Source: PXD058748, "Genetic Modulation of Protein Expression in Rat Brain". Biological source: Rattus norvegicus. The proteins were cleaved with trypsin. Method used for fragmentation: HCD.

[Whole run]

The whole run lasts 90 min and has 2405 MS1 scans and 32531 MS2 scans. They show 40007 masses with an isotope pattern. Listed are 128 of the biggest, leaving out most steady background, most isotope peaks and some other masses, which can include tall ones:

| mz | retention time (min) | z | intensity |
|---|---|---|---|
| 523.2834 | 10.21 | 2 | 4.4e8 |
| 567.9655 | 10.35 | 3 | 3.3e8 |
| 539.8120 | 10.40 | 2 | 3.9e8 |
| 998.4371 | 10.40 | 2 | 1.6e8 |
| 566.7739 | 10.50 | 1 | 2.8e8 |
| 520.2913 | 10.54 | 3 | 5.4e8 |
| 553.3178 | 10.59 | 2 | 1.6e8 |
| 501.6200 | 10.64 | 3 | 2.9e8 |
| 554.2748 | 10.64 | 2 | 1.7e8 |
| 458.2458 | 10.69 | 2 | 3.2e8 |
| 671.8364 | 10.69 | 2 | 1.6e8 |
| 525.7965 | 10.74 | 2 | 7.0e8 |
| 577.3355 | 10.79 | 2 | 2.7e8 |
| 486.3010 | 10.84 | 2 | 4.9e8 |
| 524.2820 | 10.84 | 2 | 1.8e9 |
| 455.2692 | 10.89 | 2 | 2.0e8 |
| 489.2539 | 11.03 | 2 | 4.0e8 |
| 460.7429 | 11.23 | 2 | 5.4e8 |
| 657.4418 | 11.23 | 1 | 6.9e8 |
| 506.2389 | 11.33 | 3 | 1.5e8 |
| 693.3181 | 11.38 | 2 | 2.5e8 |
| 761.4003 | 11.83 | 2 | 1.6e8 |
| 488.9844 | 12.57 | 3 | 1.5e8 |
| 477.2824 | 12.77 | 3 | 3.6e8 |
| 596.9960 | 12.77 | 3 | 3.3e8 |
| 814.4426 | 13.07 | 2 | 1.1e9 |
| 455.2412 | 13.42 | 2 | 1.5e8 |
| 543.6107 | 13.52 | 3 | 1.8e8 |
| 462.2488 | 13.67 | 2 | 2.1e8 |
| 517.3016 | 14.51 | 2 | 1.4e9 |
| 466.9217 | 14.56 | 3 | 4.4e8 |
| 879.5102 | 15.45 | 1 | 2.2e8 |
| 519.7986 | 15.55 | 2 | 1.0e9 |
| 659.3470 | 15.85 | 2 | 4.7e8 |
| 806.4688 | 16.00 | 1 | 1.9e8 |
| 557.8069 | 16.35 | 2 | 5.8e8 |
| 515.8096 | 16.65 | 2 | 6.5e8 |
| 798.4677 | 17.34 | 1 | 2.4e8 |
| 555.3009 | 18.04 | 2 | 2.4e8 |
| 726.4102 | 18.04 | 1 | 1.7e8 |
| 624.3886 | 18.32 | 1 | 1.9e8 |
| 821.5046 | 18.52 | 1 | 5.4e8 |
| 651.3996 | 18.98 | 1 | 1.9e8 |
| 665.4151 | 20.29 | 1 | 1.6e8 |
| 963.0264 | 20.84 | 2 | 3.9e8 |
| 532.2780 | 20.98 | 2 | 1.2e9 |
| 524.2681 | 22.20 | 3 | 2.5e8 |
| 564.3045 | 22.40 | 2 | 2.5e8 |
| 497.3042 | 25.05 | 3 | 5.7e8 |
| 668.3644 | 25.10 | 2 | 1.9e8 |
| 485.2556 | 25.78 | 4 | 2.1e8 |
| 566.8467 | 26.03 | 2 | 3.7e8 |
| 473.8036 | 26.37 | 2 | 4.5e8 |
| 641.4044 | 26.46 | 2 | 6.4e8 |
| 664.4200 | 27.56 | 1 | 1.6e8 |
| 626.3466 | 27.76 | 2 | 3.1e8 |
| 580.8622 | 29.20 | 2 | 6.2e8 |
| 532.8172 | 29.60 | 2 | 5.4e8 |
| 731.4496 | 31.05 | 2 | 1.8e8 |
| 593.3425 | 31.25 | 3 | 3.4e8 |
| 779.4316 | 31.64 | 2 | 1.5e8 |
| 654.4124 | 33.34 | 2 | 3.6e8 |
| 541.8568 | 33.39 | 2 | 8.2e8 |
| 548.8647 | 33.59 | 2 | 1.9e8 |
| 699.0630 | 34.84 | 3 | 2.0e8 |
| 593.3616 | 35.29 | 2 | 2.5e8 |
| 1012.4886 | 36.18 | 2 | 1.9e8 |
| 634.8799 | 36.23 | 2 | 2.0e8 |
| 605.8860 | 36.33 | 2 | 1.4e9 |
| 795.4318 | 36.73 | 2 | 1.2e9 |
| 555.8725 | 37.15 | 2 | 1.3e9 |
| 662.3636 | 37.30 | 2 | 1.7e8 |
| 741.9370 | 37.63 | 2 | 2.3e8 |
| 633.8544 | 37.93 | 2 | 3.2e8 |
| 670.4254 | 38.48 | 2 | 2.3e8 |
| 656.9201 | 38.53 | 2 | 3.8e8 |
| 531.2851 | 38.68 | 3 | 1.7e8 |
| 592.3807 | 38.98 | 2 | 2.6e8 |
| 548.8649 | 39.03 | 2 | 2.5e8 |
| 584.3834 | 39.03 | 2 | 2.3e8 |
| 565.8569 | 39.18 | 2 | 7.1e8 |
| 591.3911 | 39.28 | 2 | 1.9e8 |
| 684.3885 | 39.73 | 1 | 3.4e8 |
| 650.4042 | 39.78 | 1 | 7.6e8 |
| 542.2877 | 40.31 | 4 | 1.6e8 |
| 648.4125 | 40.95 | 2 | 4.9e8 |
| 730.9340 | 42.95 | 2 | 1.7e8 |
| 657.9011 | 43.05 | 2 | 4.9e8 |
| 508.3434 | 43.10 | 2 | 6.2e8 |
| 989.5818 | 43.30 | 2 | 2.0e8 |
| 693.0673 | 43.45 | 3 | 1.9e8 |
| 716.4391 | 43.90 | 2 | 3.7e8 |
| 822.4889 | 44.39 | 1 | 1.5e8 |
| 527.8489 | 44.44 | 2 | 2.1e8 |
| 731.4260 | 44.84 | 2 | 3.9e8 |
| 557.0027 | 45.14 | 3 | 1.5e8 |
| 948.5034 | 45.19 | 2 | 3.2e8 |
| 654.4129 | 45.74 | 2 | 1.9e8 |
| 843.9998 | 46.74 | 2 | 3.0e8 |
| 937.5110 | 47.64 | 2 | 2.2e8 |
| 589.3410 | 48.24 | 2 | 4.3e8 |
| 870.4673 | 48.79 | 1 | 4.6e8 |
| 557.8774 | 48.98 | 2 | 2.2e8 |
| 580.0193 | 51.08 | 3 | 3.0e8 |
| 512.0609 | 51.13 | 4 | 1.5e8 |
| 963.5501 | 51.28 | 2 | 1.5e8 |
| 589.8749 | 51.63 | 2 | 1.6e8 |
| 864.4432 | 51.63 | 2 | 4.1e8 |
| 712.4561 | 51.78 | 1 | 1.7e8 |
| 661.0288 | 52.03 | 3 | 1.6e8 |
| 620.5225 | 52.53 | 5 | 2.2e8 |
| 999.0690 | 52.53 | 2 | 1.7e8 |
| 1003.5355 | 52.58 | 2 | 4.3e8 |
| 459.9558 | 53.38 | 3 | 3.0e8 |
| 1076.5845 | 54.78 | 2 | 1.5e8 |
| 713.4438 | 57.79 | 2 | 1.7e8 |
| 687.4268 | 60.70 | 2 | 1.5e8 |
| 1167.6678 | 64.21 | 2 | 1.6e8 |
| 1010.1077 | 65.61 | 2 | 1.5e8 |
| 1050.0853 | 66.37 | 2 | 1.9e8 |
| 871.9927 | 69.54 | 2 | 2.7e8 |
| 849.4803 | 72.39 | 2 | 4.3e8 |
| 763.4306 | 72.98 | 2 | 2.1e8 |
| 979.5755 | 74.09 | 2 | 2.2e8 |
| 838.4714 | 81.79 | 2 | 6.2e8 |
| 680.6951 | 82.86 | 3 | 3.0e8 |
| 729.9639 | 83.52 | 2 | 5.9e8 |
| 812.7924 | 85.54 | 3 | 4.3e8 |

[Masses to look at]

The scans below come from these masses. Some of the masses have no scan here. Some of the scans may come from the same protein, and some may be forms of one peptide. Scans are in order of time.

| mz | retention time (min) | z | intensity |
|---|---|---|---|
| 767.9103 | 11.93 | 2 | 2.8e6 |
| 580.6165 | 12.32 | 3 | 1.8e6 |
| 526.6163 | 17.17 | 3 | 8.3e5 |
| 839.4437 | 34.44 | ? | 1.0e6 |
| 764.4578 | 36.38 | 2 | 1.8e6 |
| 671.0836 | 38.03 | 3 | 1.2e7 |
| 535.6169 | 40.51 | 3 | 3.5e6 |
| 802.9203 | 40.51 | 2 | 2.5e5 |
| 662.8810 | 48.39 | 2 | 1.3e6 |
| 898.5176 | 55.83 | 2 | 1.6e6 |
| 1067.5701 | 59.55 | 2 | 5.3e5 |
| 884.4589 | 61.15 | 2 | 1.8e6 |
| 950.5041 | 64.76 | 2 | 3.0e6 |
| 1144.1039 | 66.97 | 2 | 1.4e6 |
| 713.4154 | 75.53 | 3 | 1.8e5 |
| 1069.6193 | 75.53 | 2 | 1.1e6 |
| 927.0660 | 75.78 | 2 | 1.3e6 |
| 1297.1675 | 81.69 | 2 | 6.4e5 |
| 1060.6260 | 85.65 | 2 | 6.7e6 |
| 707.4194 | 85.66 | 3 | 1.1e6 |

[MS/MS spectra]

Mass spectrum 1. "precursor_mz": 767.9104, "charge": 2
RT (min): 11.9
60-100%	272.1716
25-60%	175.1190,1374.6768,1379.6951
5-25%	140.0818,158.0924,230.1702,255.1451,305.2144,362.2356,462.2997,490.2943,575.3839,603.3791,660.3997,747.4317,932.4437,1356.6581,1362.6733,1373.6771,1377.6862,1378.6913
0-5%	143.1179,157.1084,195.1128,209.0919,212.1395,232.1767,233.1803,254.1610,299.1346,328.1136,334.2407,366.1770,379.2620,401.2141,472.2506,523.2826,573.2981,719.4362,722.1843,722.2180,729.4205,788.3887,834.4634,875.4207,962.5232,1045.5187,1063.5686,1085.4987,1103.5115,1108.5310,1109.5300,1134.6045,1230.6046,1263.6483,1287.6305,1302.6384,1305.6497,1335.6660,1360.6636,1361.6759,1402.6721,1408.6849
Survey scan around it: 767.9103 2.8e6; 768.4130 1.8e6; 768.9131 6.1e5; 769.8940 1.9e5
Possible identities:
1. [+304.2071]-GQLGSSQTAEPR: almost certain, 99%
Annotation: 175.1190 [y1 +R], 272.1716 [y2 +P], 401.2141 [y3 +E], 472.2506 [y4 +A], 573.2981 [y5 +T], 788.3887 [y7 +SQ], 875.4207 [y8 +S], 932.4437 [y9 +G], 1045.5187 [y10 +L], 362.2356 [b1 +[+304.2071]-G], 490.2943 [b2 +Q], 603.3791 [b3 +L], 660.3997 [b4 +G], 747.4317 [b5 +S], 834.4634 [b6 +S], 962.5232 [b7 +Q], 1063.5686 [b8 +T], 1134.6045 [b9 +A], 1263.6483 [b10 +E], 157.1084 [y1-H2O], 158.0924 [y1-NH3], 254.1610 [y2-H2O], 255.1451 [y2-NH3], 729.4205 [b5-H2O], 334.2407 [a1], 462.2997 [a2], 575.3839 [a3], 719.4362 [a5], 305.2144 [intact tag]

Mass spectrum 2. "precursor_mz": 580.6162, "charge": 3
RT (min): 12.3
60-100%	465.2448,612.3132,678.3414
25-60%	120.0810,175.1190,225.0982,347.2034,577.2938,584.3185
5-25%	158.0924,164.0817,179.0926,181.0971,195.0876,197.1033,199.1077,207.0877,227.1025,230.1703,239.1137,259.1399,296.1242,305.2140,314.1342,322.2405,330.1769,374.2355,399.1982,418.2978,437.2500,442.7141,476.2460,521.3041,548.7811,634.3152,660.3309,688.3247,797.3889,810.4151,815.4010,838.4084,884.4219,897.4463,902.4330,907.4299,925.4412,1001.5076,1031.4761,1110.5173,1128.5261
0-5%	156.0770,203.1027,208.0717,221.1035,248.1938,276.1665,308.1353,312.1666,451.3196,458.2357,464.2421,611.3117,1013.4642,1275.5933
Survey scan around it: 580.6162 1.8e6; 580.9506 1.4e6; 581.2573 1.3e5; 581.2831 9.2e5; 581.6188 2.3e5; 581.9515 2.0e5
Possible identities:
1. [+304.2071]-C[+57.0215]FPESHTTEATR: almost certain, 99%
Annotation: 175.1190 [y1 +R], 276.1665 [y2 +T], 347.2034 [y3 +A], 476.2460 [y4 +E], 577.2938 [y5 +T], 678.3414 [y6 +T], 815.4010 [y7 +H], 902.4330 [y8 +S], 1031.4761 [y9 +E], 1128.5261 [y10 +P], 1275.5933 [y11 +F], 465.2448 [b1 +[+304.2071]-C[+57.0215]], 612.3132 [b2 +F], 838.4084 [b4 +PE], 925.4412 [b5 +S], 158.0924 [y1-NH3], 259.1399 [y2-NH3], 330.1769 [y3-NH3], 458.2357 [y4-H2O], 660.3309 [y6-H2O], 797.3889 [y7-H2O], 399.1982 [y7-H2O++], 884.4219 [y8-H2O], 442.7141 [y8-H2O++], 1013.4642 [y9-H2O], 1110.5173 [y10-H2O], 907.4299 [b5-H2O], 437.2500 [a1], 584.3185 [a2], 810.4151 [a4], 897.4463 [a5], 197.1033 [int SH-CO], 199.1077 [int PE-CO], 203.1027 [int TT], 207.0877 [int SH-H2O], 221.1035 [int HT-H2O], 225.0982 [int SH], 227.1025 [int PE], 239.1137 [int HT], 296.1242 [int PES-H2O], 314.1342 [int PES], 120.0810 [F immonium], 305.2140 [intact tag]

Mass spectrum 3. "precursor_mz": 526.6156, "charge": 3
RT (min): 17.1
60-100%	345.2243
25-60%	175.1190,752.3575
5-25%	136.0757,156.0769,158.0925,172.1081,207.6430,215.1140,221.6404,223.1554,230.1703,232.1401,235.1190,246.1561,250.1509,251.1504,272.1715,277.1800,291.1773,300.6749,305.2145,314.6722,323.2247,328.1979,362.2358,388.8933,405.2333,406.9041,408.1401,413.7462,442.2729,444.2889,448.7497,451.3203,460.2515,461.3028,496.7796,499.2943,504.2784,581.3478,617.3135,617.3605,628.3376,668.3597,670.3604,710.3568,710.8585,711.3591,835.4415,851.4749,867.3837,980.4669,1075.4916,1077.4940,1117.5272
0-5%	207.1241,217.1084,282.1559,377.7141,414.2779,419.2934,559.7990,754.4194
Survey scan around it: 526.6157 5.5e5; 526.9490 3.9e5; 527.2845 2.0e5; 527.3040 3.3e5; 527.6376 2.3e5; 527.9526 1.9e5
Possible identities:
1. [+304.2071]-RHLDYEDLGR: almost certain, 99%
Annotation: 175.1190 [y1 +R], 232.1401 [y2 +G], 345.2243 [y3 +L], 460.2515 [y4 +D], 752.3575 [y6 +YE], 867.3837 [y7 +D], 980.4669 [y8 +L], 1117.5272 [y9 +H], 413.7462 [b4++], 559.7990 [b6++ +YE], 617.3135 [b7++ +D], 158.0925 [y1-NH3], 215.1140 [y2-NH3], 328.1979 [y3-NH3], 581.3478 [b2-NH3], 291.1773 [b2-NH3++], 405.2333 [b4-NH3++], 223.1554 [int HL-CO], 251.1504 [int HL], 408.1401 [int DYE], 136.0757 [Y immonium], 305.2145 [intact tag]

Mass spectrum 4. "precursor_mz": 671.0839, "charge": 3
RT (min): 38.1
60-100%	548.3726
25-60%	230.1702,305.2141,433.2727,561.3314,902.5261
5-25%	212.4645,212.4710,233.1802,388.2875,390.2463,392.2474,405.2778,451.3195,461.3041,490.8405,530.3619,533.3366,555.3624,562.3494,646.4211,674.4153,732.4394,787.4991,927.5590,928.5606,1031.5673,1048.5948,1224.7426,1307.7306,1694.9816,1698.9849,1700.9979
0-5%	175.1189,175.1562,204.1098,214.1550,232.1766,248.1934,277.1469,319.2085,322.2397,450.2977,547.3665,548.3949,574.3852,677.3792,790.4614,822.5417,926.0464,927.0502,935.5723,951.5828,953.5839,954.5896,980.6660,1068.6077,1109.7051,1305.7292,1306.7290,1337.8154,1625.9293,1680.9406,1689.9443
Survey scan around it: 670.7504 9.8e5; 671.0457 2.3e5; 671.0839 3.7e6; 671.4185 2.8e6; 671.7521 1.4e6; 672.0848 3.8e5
Possible identities:
1. [+304.2071]-QQILDEK[+304.2071]PK[+304.2071]: almost certain, 99%
Annotation: 451.3195 [y1 +K[+304.2071]], 548.3726 [y2 +P], 980.6660 [y3 +K[+304.2071]], 490.8405 [y3++], 555.3624 [y4++ +E], 1224.7426 [y5 +D], 1337.8154 [y6 +L], 433.2727 [b1 +[+304.2071]-Q], 561.3314 [b2 +Q], 674.4153 [b3 +I], 787.4991 [b4 +L], 902.5261 [b5 +D], 1031.5673 [b6 +E], 732.4394 [b7++ +K[+304.2071]], 530.3619 [y2-H2O], 405.2778 [a1], 533.3366 [a2], 646.4211 [a3], 562.3494 [int EK[+304.2071]], 677.3792 [int DEK[+304.2071]], 790.4614 [int LDEK[+304.2071]], 305.2141 [intact tag]

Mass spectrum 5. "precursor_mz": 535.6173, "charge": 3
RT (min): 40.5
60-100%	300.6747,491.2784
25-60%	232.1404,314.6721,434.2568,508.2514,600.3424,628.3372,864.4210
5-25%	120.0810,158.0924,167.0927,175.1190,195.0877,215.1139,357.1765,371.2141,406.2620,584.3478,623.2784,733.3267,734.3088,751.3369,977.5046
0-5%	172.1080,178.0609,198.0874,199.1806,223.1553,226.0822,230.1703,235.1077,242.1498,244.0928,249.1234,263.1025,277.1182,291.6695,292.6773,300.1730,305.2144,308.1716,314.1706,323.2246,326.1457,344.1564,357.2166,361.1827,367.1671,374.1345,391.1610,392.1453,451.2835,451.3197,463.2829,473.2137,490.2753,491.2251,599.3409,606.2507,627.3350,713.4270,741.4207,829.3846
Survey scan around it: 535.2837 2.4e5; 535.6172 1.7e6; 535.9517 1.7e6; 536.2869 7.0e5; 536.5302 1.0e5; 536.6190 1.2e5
Possible identities:
1. [+304.2071]-EGHILQDFEGR: almost certain, 99%
Annotation: 175.1190 [y1 +R], 232.1404 [y2 +G], 361.1827 [y3 +E], 508.2514 [y4 +F], 623.2784 [y5 +D], 751.3369 [y6 +Q], 864.4210 [y7 +L], 977.5046 [y8 +I], 434.2568 [b1 +[+304.2071]-E], 491.2784 [b2 +G], 628.3372 [b3 +H], 314.6721 [b3++], 741.4207 [b4 +I], 371.2141 [b4++], 158.0924 [y1-NH3], 215.1139 [y2-NH3], 344.1564 [y3-NH3], 491.2251 [y4-NH3], 606.2507 [y5-NH3], 733.3267 [y6-H2O], 734.3088 [y6-NH3], 367.1671 [y6-H2O++], 406.2620 [a1], 463.2829 [a2], 600.3424 [a3], 713.4270 [a4], 167.0927 [int GH-CO], 195.0877 [int GH], 235.1077 [int DF-CO], 242.1498 [int LQ], 244.0928 [int QD], 249.1234 [int FE-CO], 263.1025 [int DF], 277.1182 [int FE], 308.1716 [int GHI], 357.1765 [int LQD], 374.1345 [int DFE-H2O], 391.1610 [int QDF], 392.1453 [int DFE], 120.0810 [F immonium], 305.2144 [intact tag]

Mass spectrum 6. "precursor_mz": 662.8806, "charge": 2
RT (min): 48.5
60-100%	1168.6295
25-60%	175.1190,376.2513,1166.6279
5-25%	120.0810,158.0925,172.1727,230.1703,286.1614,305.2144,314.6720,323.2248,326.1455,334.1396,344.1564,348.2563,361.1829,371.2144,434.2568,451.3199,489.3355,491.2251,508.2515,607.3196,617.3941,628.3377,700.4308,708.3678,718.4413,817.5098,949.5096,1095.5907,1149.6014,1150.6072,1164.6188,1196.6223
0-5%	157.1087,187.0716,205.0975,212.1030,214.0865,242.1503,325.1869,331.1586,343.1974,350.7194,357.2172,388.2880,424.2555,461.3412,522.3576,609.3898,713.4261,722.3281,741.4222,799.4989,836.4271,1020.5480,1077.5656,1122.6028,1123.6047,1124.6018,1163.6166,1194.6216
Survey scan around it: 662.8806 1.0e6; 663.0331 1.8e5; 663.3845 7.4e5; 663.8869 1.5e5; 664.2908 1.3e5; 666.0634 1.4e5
Possible identities:
1. [+304.2071]-AIQTVFGER: almost certain, 99%
Annotation: 175.1190 [y1 +R], 361.1829 [y3 +GE], 508.2515 [y4 +F], 607.3196 [y5 +V], 708.3678 [y6 +T], 836.4271 [y7 +Q], 949.5096 [y8 +I], 376.2513 [b1 +[+304.2071]-A], 489.3355 [b2 +I], 617.3941 [b3 +Q], 718.4413 [b4 +T], 817.5098 [b5 +V], 157.1087 [y1-H2O], 158.0925 [y1-NH3], 344.1564 [y3-NH3], 491.2251 [y4-NH3], 700.4308 [b4-H2O], 799.4989 [b5-H2O], 348.2563 [a1], 461.3412 [a2], 325.1869 [int IQT-H2O], 334.1396 [int FGE], 343.1974 [int IQT], 120.0810 [F immonium], 305.2144 [intact tag]

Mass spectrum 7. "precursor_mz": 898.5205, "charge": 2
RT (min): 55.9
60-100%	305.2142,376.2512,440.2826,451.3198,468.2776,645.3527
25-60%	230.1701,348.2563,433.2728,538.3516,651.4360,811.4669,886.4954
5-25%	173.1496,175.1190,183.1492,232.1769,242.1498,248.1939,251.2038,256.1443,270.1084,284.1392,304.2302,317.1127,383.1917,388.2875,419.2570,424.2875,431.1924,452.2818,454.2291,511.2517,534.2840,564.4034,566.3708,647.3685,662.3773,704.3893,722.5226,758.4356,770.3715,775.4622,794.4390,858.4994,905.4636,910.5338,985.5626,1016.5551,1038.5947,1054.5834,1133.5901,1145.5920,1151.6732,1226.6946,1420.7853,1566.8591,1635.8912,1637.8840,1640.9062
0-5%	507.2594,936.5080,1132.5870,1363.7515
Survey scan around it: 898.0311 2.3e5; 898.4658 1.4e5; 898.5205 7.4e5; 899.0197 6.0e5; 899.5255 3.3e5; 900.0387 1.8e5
Possible identities:
1. [+304.2071]-AGPDLQVC[+57.0215]LSK[+304.2071]: highly likely, 90%
Annotation: 451.3198 [y1 +K[+304.2071]], 538.3516 [y2 +S], 651.4360 [y3 +L], 811.4669 [y4 +C[+57.0215]], 910.5338 [y5 +V], 1038.5947 [y6 +Q], 1151.6732 [y7 +L], 1363.7515 [y9 +PD], 1420.7853 [y10 +G], 376.2512 [b1 +[+304.2071]-A], 433.2728 [b2 +G], 645.3527 [b4 +PD], 758.4356 [b5 +L], 886.4954 [b6 +Q], 985.5626 [b7 +V], 1145.5920 [b8 +C[+57.0215]], 794.4390 [y4-NH3], 348.2563 [a1], 858.4994 [a6], 242.1498 [int LQ], 270.1084 [int GPD], 383.1917 [int GPDL], 454.2291 [int PDLQ], 305.2142 [intact tag]

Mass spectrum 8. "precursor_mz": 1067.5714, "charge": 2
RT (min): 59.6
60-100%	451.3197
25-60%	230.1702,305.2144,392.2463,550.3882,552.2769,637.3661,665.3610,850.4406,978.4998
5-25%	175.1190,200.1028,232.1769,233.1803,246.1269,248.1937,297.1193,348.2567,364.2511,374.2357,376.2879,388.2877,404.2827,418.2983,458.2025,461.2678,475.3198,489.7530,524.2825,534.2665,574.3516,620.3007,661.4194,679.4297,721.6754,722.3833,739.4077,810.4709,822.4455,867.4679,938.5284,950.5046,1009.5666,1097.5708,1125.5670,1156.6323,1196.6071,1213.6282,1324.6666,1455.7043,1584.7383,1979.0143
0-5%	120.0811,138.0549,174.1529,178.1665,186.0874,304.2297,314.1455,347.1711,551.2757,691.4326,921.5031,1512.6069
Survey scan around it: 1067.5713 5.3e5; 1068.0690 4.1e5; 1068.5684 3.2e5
Possible identities:
1. [+304.2071]-SC[+57.0215]IGQQFAQMEVK[+304.2071]: almost certain, 99%
Annotation: 451.3197 [y1 +K[+304.2071]], 550.3882 [y2 +V], 679.4297 [y3 +E], 810.4709 [y4 +M], 938.5284 [y5 +Q], 1009.5666 [y6 +A], 1156.6323 [y7 +F], 392.2463 [b1 +[+304.2071]-S], 552.2769 [b2 +C[+57.0215]], 665.3610 [b3 +I], 722.3833 [b4 +G], 850.4406 [b5 +Q], 978.4998 [b6 +Q], 1125.5670 [b7 +F], 1196.6071 [b8 +A], 1324.6666 [b9 +Q], 1455.7043 [b10 +M], 1584.7383 [b11 +E], 661.4194 [y3-H2O], 921.5031 [y5-NH3], 534.2665 [b2-H2O], 364.2511 [a1], 524.2825 [a2], 637.3661 [a3], 822.4455 [a5], 950.5046 [a6], 1097.5708 [a7], 186.0874 [int GQ], 200.1028 [int AQ], 314.1455 [int GQQ], 347.1711 [int QFA], 120.0811 [F immonium], 305.2144 [intact tag]

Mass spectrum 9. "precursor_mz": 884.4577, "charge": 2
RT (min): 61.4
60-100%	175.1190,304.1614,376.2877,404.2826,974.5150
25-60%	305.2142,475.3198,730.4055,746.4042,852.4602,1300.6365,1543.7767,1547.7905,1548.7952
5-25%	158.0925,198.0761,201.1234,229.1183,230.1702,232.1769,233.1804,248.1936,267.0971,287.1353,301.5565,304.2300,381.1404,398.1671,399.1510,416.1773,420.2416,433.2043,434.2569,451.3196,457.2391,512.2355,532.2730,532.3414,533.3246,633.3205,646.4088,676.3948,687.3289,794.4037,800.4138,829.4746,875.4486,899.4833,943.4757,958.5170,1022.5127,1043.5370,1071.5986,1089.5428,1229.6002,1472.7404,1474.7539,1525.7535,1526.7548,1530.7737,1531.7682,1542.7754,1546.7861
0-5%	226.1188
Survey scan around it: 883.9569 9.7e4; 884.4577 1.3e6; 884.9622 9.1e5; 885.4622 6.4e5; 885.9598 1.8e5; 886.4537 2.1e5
Possible identities:
1. [+304.2071]-VAGM[+15.9949]DVELTVEER: almost certain, 99%
Annotation: 175.1190 [y1 +R], 304.1614 [y2 +E], 433.2043 [y3 +E], 532.2730 [y4 +V], 633.3205 [y5 +T], 746.4042 [y6 +L], 875.4486 [y7 +E], 974.5150 [y8 +V], 1089.5428 [y9 +D], 404.2826 [b1 +[+304.2071]-V], 475.3198 [b2 +A], 532.3414 [b3 +G], 794.4037 [b5 +M[+15.9949]D], 1022.5127 [b7 +VE], 158.0925 [y1-NH3], 287.1353 [y2-NH3], 416.1773 [y3-NH3], 1229.6002 [y11-CH4SO], 1300.6365 [y12-CH4SO], 730.4055 [b5-CH4SO], 829.4746 [b6-CH4SO], 958.5170 [b7-CH4SO], 1071.5986 [b8-CH4SO], 376.2877 [a1], 852.4602 [precursor-CH4SO++], 201.1234 [int TV], 229.1183 [int VE], 305.2142 [intact tag]

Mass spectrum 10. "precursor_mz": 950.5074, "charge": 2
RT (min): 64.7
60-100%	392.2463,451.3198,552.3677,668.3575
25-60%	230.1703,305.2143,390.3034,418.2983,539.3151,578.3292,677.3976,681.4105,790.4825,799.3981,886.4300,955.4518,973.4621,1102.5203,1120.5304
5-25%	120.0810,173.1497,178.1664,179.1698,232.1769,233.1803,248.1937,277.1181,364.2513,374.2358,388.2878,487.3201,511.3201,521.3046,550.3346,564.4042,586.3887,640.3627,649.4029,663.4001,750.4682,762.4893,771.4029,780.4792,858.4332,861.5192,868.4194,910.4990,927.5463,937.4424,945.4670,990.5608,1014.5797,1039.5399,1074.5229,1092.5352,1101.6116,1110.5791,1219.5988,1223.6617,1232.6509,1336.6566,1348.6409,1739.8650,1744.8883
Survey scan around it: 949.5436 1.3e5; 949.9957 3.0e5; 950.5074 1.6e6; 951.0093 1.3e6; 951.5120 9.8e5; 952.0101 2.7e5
Possible identities:
1. [+304.2071]-SFEMSSFVETK[+304.2071]: almost certain, 99%
Annotation: 451.3198 [y1 +K[+304.2071]], 552.3677 [y2 +T], 681.4105 [y3 +E], 780.4792 [y4 +V], 927.5463 [y5 +F], 1014.5797 [y6 +S], 1101.6116 [y7 +S], 1232.6509 [y8 +M], 392.2463 [b1 +[+304.2071]-S], 539.3151 [b2 +F], 668.3575 [b3 +E], 799.3981 [b4 +M], 886.4300 [b5 +S], 973.4621 [b6 +S], 1120.5304 [b7 +F], 1219.5988 [b8 +V], 1348.6409 [b9 +E], 663.4001 [y3-H2O], 521.3046 [b2-H2O], 868.4194 [b5-H2O], 955.4518 [b6-H2O], 1102.5203 [b7-H2O], 364.2513 [a1], 511.3201 [a2], 640.3627 [a3], 771.4029 [a4], 858.4332 [a5], 945.4670 [a6], 1092.5352 [a7], 277.1181 [int FE], 120.0810 [F immonium], 305.2143 [intact tag]
Looks chimeric with: [+304.2071]-LC[+57.0215]VIAEC[+57.0215]GELK[+304.2071] (2+, m/z 950.53): 564.4042 [y2], 578.3292 [b2], 677.3976 [b3], 750.4682 [y4], 790.4825 [b4], 861.5192 [b5], 910.4990 [y5], 990.5608 [b6], 1039.5399 [y6], 1110.5791 [y7], 1223.6617 [y8], 1336.6566 [b9]

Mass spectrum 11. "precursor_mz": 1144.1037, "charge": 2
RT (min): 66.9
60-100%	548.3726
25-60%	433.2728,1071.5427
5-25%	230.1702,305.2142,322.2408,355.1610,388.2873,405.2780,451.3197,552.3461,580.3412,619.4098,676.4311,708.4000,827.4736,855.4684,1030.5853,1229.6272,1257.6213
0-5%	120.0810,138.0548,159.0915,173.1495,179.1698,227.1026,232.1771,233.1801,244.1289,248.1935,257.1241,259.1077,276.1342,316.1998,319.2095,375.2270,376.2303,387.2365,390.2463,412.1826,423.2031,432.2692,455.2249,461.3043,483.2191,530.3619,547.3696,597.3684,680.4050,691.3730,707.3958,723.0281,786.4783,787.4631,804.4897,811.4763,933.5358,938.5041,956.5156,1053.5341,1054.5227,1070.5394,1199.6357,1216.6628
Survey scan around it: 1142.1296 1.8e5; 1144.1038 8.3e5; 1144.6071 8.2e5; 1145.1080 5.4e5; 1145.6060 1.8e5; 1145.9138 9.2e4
Possible identities:
1. [+304.2071]-QFQFTDWPEQGAPK[+304.2071]: almost certain, 99%
Annotation: 451.3197 [y1 +K[+304.2071]], 548.3726 [y2 +P], 619.4098 [y3 +A], 676.4311 [y4 +G], 804.4897 [y5 +Q], 933.5358 [y6 +E], 1030.5853 [y7 +P], 1216.6628 [y8 +W], 433.2728 [b1 +[+304.2071]-Q], 580.3412 [b2 +F], 708.4000 [b3 +Q], 855.4684 [b4 +F], 956.5156 [b5 +T], 1071.5427 [b6 +D], 1257.6213 [b7 +W], 530.3619 [y2-H2O], 787.4631 [y5-NH3], 1199.6357 [y8-NH3], 691.3730 [b3-NH3], 938.5041 [b5-H2O], 1053.5341 [b6-H2O], 1054.5227 [b6-NH3], 405.2780 [a1], 552.3461 [a2], 680.4050 [a3], 827.4736 [a4], 1229.6272 [a7], 227.1026 [int PE], 257.1241 [int QGA], 276.1342 [int FQ], 355.1610 [int PEQ], 412.1826 [int PEQG], 423.2031 [int FQF], 483.2191 [int PEQGA], 120.0810 [F immonium], 159.0915 [W immonium], 305.2142 [intact tag]

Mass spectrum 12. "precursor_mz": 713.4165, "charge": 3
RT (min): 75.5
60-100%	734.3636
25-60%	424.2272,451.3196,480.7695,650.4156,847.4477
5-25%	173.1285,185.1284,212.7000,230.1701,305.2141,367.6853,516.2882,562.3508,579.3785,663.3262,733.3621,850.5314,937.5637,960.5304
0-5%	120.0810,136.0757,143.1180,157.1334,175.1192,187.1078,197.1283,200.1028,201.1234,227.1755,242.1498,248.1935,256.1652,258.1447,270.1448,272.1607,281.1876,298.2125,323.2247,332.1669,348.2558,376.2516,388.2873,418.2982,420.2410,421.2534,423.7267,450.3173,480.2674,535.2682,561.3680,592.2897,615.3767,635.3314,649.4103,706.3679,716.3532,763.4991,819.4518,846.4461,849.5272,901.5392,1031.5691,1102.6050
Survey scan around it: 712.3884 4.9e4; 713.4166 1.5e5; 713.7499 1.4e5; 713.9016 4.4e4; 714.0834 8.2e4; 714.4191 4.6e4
Possible identities:
1. [+304.2071]-DDGAAILAAVSSIAQK[+304.2071]: almost certain, 99%
Annotation: 451.3196 [y1 +K[+304.2071]], 579.3785 [y2 +Q], 650.4156 [y3 +A], 763.4991 [y4 +I], 850.5314 [y5 +S], 937.5637 [y6 +S], 420.2410 [b1 +[+304.2071]-D], 535.2682 [b2 +D], 592.2897 [b3 +G], 663.3262 [b4 +A], 734.3636 [b5 +A], 847.4477 [b6 +I], 960.5304 [b7 +L], 1031.5691 [b8 +A], 1102.6050 [b9 +A], 561.3680 [y2-H2O], 562.3508 [y2-NH3], 716.3532 [b5-H2O], 635.3314 [a4], 706.3679 [a5], 819.4518 [a6], 157.1334 [int AI-CO], 173.1285 [int SI-CO], 185.1284 [int AI], 187.1078 [int VS], 200.1028 [int AQ], 201.1234 [int SI], 227.1755 [int IL], 242.1498 [int AAV], 256.1652 [int AAI], 258.1447 [int AVS], 272.1607 [int SIA], 298.2125 [int AIL], 305.2141 [intact tag]

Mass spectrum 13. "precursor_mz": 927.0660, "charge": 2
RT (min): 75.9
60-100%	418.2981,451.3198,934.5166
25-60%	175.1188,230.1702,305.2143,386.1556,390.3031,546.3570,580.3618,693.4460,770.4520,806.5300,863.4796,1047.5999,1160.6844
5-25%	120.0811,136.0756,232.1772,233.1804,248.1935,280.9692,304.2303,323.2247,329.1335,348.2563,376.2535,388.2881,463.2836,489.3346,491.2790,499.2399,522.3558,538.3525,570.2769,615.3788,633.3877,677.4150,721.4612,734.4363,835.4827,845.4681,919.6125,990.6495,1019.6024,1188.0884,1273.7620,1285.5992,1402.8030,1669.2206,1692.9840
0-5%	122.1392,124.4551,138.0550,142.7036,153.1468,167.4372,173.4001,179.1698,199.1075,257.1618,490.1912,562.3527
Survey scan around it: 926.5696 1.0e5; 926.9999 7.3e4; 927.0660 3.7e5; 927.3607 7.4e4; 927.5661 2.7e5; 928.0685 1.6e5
Possible identities:
1. [+304.2071]-LQSTEALLLEK[+304.2071]: almost certain, 99%
Annotation: 451.3198 [y1 +K[+304.2071]], 580.3618 [y2 +E], 693.4460 [y3 +L], 806.5300 [y4 +L], 919.6125 [y5 +L], 990.6495 [y6 +A], 418.2981 [b1 +[+304.2071]-L], 546.3570 [b2 +Q], 633.3877 [b3 +S], 734.4363 [b4 +T], 863.4796 [b5 +E], 934.5166 [b6 +A], 1047.5999 [b7 +L], 1160.6844 [b8 +L], 1273.7620 [b9 +L], 1402.8030 [b10 +E], 562.3527 [y2-H2O], 615.3788 [b3-H2O], 845.4681 [b5-H2O], 390.3031 [a1], 835.4827 [a5], 1019.6024 [a7], 305.2143 [intact tag]

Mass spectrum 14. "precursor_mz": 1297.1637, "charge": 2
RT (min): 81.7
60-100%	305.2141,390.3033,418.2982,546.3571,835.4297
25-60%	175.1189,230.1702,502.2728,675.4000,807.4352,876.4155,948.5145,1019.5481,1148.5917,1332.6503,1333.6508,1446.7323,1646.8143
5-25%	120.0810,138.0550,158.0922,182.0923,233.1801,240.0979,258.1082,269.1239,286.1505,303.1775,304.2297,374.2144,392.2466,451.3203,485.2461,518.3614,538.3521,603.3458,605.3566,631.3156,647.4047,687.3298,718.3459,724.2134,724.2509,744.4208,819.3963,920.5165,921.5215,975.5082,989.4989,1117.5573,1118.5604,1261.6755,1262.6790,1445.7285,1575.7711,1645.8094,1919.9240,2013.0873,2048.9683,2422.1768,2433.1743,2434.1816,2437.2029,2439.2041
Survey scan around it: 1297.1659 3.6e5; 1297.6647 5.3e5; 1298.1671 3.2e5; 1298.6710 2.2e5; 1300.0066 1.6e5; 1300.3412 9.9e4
Possible identities:
1. [+304.2071]-LQEC[+57.0215]IAELSQQLGTSEQAQR: almost certain, 99%
Annotation: 175.1189 [y1 +R], 303.1775 [y2 +Q], 374.2144 [y3 +A], 502.2728 [y4 +Q], 631.3156 [y5 +E], 718.3459 [y6 +S], 819.3963 [y7 +T], 876.4155 [y8 +G], 989.4989 [y9 +L], 1117.5573 [y10 +Q], 1332.6503 [y12 +SQ], 1445.7285 [y13 +L], 1645.8094 [y15 +AE], 418.2982 [b1 +[+304.2071]-L], 546.3571 [b2 +Q], 675.4000 [b3 +E], 835.4297 [b4 +C[+57.0215]], 948.5145 [b5 +I], 1019.5481 [b6 +A], 1148.5917 [b7 +E], 1261.6755 [b8 +L], 158.0922 [y1-NH3], 286.1505 [y2-NH3], 485.2461 [y4-NH3], 390.3033 [a1], 518.3614 [a2], 647.4047 [a3], 807.4352 [a4], 920.5165 [a5], 240.0979 [int QE-H2O], 258.1082 [int QE], 305.2141 [intact tag], 1262.6790 [b8 isotope], 1333.6508 [y12 isotope], 1646.8143 [y15 isotope]

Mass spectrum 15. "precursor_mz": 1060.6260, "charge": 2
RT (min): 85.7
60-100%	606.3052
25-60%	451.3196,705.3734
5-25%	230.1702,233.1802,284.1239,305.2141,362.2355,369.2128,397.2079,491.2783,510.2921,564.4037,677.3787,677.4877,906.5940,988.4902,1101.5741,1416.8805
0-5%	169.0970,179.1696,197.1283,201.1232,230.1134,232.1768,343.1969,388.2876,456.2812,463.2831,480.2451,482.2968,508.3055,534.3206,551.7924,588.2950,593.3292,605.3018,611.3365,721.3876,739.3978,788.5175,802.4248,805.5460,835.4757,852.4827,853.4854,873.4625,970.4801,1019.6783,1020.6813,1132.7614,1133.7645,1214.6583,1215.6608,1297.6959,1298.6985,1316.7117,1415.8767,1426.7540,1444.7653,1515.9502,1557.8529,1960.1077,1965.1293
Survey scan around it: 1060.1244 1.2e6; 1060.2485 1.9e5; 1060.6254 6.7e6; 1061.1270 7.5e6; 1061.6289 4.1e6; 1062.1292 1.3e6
Possible identities:
1. [+304.2071]-GEDVPADILTQILK[+304.2071]: almost certain, 99%
Annotation: 451.3196 [y1 +K[+304.2071]], 564.4037 [y2 +L], 677.4877 [y3 +I], 805.5460 [y4 +Q], 906.5940 [y5 +T], 1019.6783 [y6 +L], 1132.7614 [y7 +I], 1415.8767 [y10 +PAD], 362.2355 [b1 +[+304.2071]-G], 491.2783 [b2 +E], 606.3052 [b3 +D], 705.3734 [b4 +V], 802.4248 [b5 +P], 873.4625 [b6 +A], 988.4902 [b7 +D], 1101.5741 [b8 +I], 1214.6583 [b9 +L], 788.5175 [y4-NH3], 588.2950 [b3-H2O], 970.4801 [b7-H2O], 1297.6959 [b10-H2O], 463.2831 [a2], 677.3787 [a4], 169.0970 [int PA], 197.1283 [int VP], 230.1134 [int TQ], 284.1239 [int PAD], 343.1969 [int LTQ], 397.2079 [int PADI], 456.2812 [int ILTQ], 510.2921 [int PADIL], 611.3365 [int PADILT], 305.2141 [intact tag], 1020.6813 [y6 isotope], 1133.7645 [y7 isotope], 1215.6608 [b9 isotope], 1298.6985 [b10-H2O isotope]

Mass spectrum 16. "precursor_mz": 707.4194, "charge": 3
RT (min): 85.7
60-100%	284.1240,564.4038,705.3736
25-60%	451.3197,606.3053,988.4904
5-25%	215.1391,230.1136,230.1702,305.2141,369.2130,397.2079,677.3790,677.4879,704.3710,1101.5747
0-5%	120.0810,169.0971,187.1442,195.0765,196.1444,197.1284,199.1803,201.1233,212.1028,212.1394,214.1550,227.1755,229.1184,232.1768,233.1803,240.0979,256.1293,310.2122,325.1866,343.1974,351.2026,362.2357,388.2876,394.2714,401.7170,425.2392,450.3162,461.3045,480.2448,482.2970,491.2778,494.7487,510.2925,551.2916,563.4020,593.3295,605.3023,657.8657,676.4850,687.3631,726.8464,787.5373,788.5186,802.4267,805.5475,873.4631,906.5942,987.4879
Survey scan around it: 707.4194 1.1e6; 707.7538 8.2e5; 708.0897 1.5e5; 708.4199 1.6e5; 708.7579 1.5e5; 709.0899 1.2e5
The same neutral mass as scan 15, in a different charge state and at about the same time. The peaks in common include scan 15's b6, b7, b8, y1, y2, y3, y4 and y5.
Possible identities:
1. [+304.2071]-GEDVPADILTQILK[+304.2071]: almost certain, 99%
Annotation: 451.3197 [y1 +K[+304.2071]], 564.4038 [y2 +L], 677.4879 [y3 +I], 805.5475 [y4 +Q], 906.5942 [y5 +T], 362.2357 [b1 +[+304.2071]-G], 491.2778 [b2 +E], 606.3053 [b3 +D], 705.3736 [b4 +V], 802.4267 [b5 +P], 873.4631 [b6 +A], 988.4904 [b7 +D], 1101.5747 [b8 +I], 787.5373 [y4-H2O], 788.5186 [y4-NH3], 687.3631 [b4-H2O], 677.3790 [a4], 169.0971 [int PA], 187.1442 [int LT-CO], 197.1284 [int VP], 199.1803 [int IL-CO], 201.1233 [int DI-CO], 212.1028 [int TQ-H2O], 215.1391 [int LT], 227.1755 [int IL], 229.1184 [int DI], 230.1136 [int TQ], 284.1240 [int PAD], 325.1866 [int LTQ-H2O], 343.1974 [int LTQ], 397.2079 [int PADI], 510.2925 [int PADIL], 305.2141 [intact tag]

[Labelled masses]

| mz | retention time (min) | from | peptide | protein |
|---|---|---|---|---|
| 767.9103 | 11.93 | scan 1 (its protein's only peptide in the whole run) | [+304.2071]-GQLGSSQTAEPR | Jmy (rests on one peptide) |
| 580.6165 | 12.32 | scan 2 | [+304.2071]-C[+57.0215]FPESHTTEATR | Blmh |
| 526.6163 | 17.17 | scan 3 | [+304.2071]-RHLDYEDLGR | Cholesterol 24-hydroxylase (A6KBG0) |
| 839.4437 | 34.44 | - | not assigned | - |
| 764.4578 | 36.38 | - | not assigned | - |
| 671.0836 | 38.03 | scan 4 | [+304.2071]-QQILDEK[+304.2071]PK[+304.2071] | Plcb1 |
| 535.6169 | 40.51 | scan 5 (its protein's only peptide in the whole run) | [+304.2071]-EGHILQDFEGR | Tgfbrap1 (rests on one peptide) |
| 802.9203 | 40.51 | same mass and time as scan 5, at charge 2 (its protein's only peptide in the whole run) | [+304.2071]-EGHILQDFEGR | Tgfbrap1 (rests on one peptide) |
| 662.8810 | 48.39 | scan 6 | [+304.2071]-AIQTVFGER | Cholesterol 24-hydroxylase (A6KBG0) |
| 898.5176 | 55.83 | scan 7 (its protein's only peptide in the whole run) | [+304.2071]-AGPDLQVC[+57.0215]LSK[+304.2071] | Gpc5 (rests on one peptide) |
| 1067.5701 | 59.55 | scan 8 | [+304.2071]-SC[+57.0215]IGQQFAQMEVK[+304.2071] | Cholesterol 24-hydroxylase (A6KBG0) |
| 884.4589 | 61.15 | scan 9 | [+304.2071]-VAGM[+15.9949]DVELTVEER | Ywhae |
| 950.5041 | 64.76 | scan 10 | [+304.2071]-SFEMSSFVETK[+304.2071] | Plcb1 |
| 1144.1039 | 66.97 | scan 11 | [+304.2071]-QFQFTDWPEQGAPK[+304.2071] | Ptprs |
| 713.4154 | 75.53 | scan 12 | [+304.2071]-DDGAAILAAVSSIAQK[+304.2071] | Ndufs1 |
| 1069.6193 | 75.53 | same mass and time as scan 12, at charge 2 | [+304.2071]-DDGAAILAAVSSIAQK[+304.2071] | Ndufs1 |
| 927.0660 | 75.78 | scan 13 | [+304.2071]-LQSTEALLLEK[+304.2071] | Mprip |
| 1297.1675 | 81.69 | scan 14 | [+304.2071]-LQEC[+57.0215]IAELSQQLGTSEQAQR | Mprip |
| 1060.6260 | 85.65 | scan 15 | [+304.2071]-GEDVPADILTQILK[+304.2071] | Cholesterol 24-hydroxylase (A6KBG0) |
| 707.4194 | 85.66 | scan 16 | [+304.2071]-GEDVPADILTQILK[+304.2071] | Cholesterol 24-hydroxylase (A6KBG0) |

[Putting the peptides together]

- Scans 3, 6, 8, 15 and 16: 4 peptides of Cholesterol 24-hydroxylase (Cyp46a1_predicted, A6KBG0). These scans cover residues 14-22, 171-184, 243-252 and 339-351 of its 403 residues.
- Scans 4 and 10: 2 peptides of 1-phosphatidylinositol 4,5-bisphosphate phosphodiesterase beta-1 (Plcb1, P10687). These scans cover residues 564-574 and 1133-1141 of its 1216 residues.
- Scans 13 and 14: 2 peptides of Myosin phosphatase Rho interacting protein (Mprip, A0A0G2JUR5). These scans cover residues 963-973 and 997-1016 of its 2428 residues.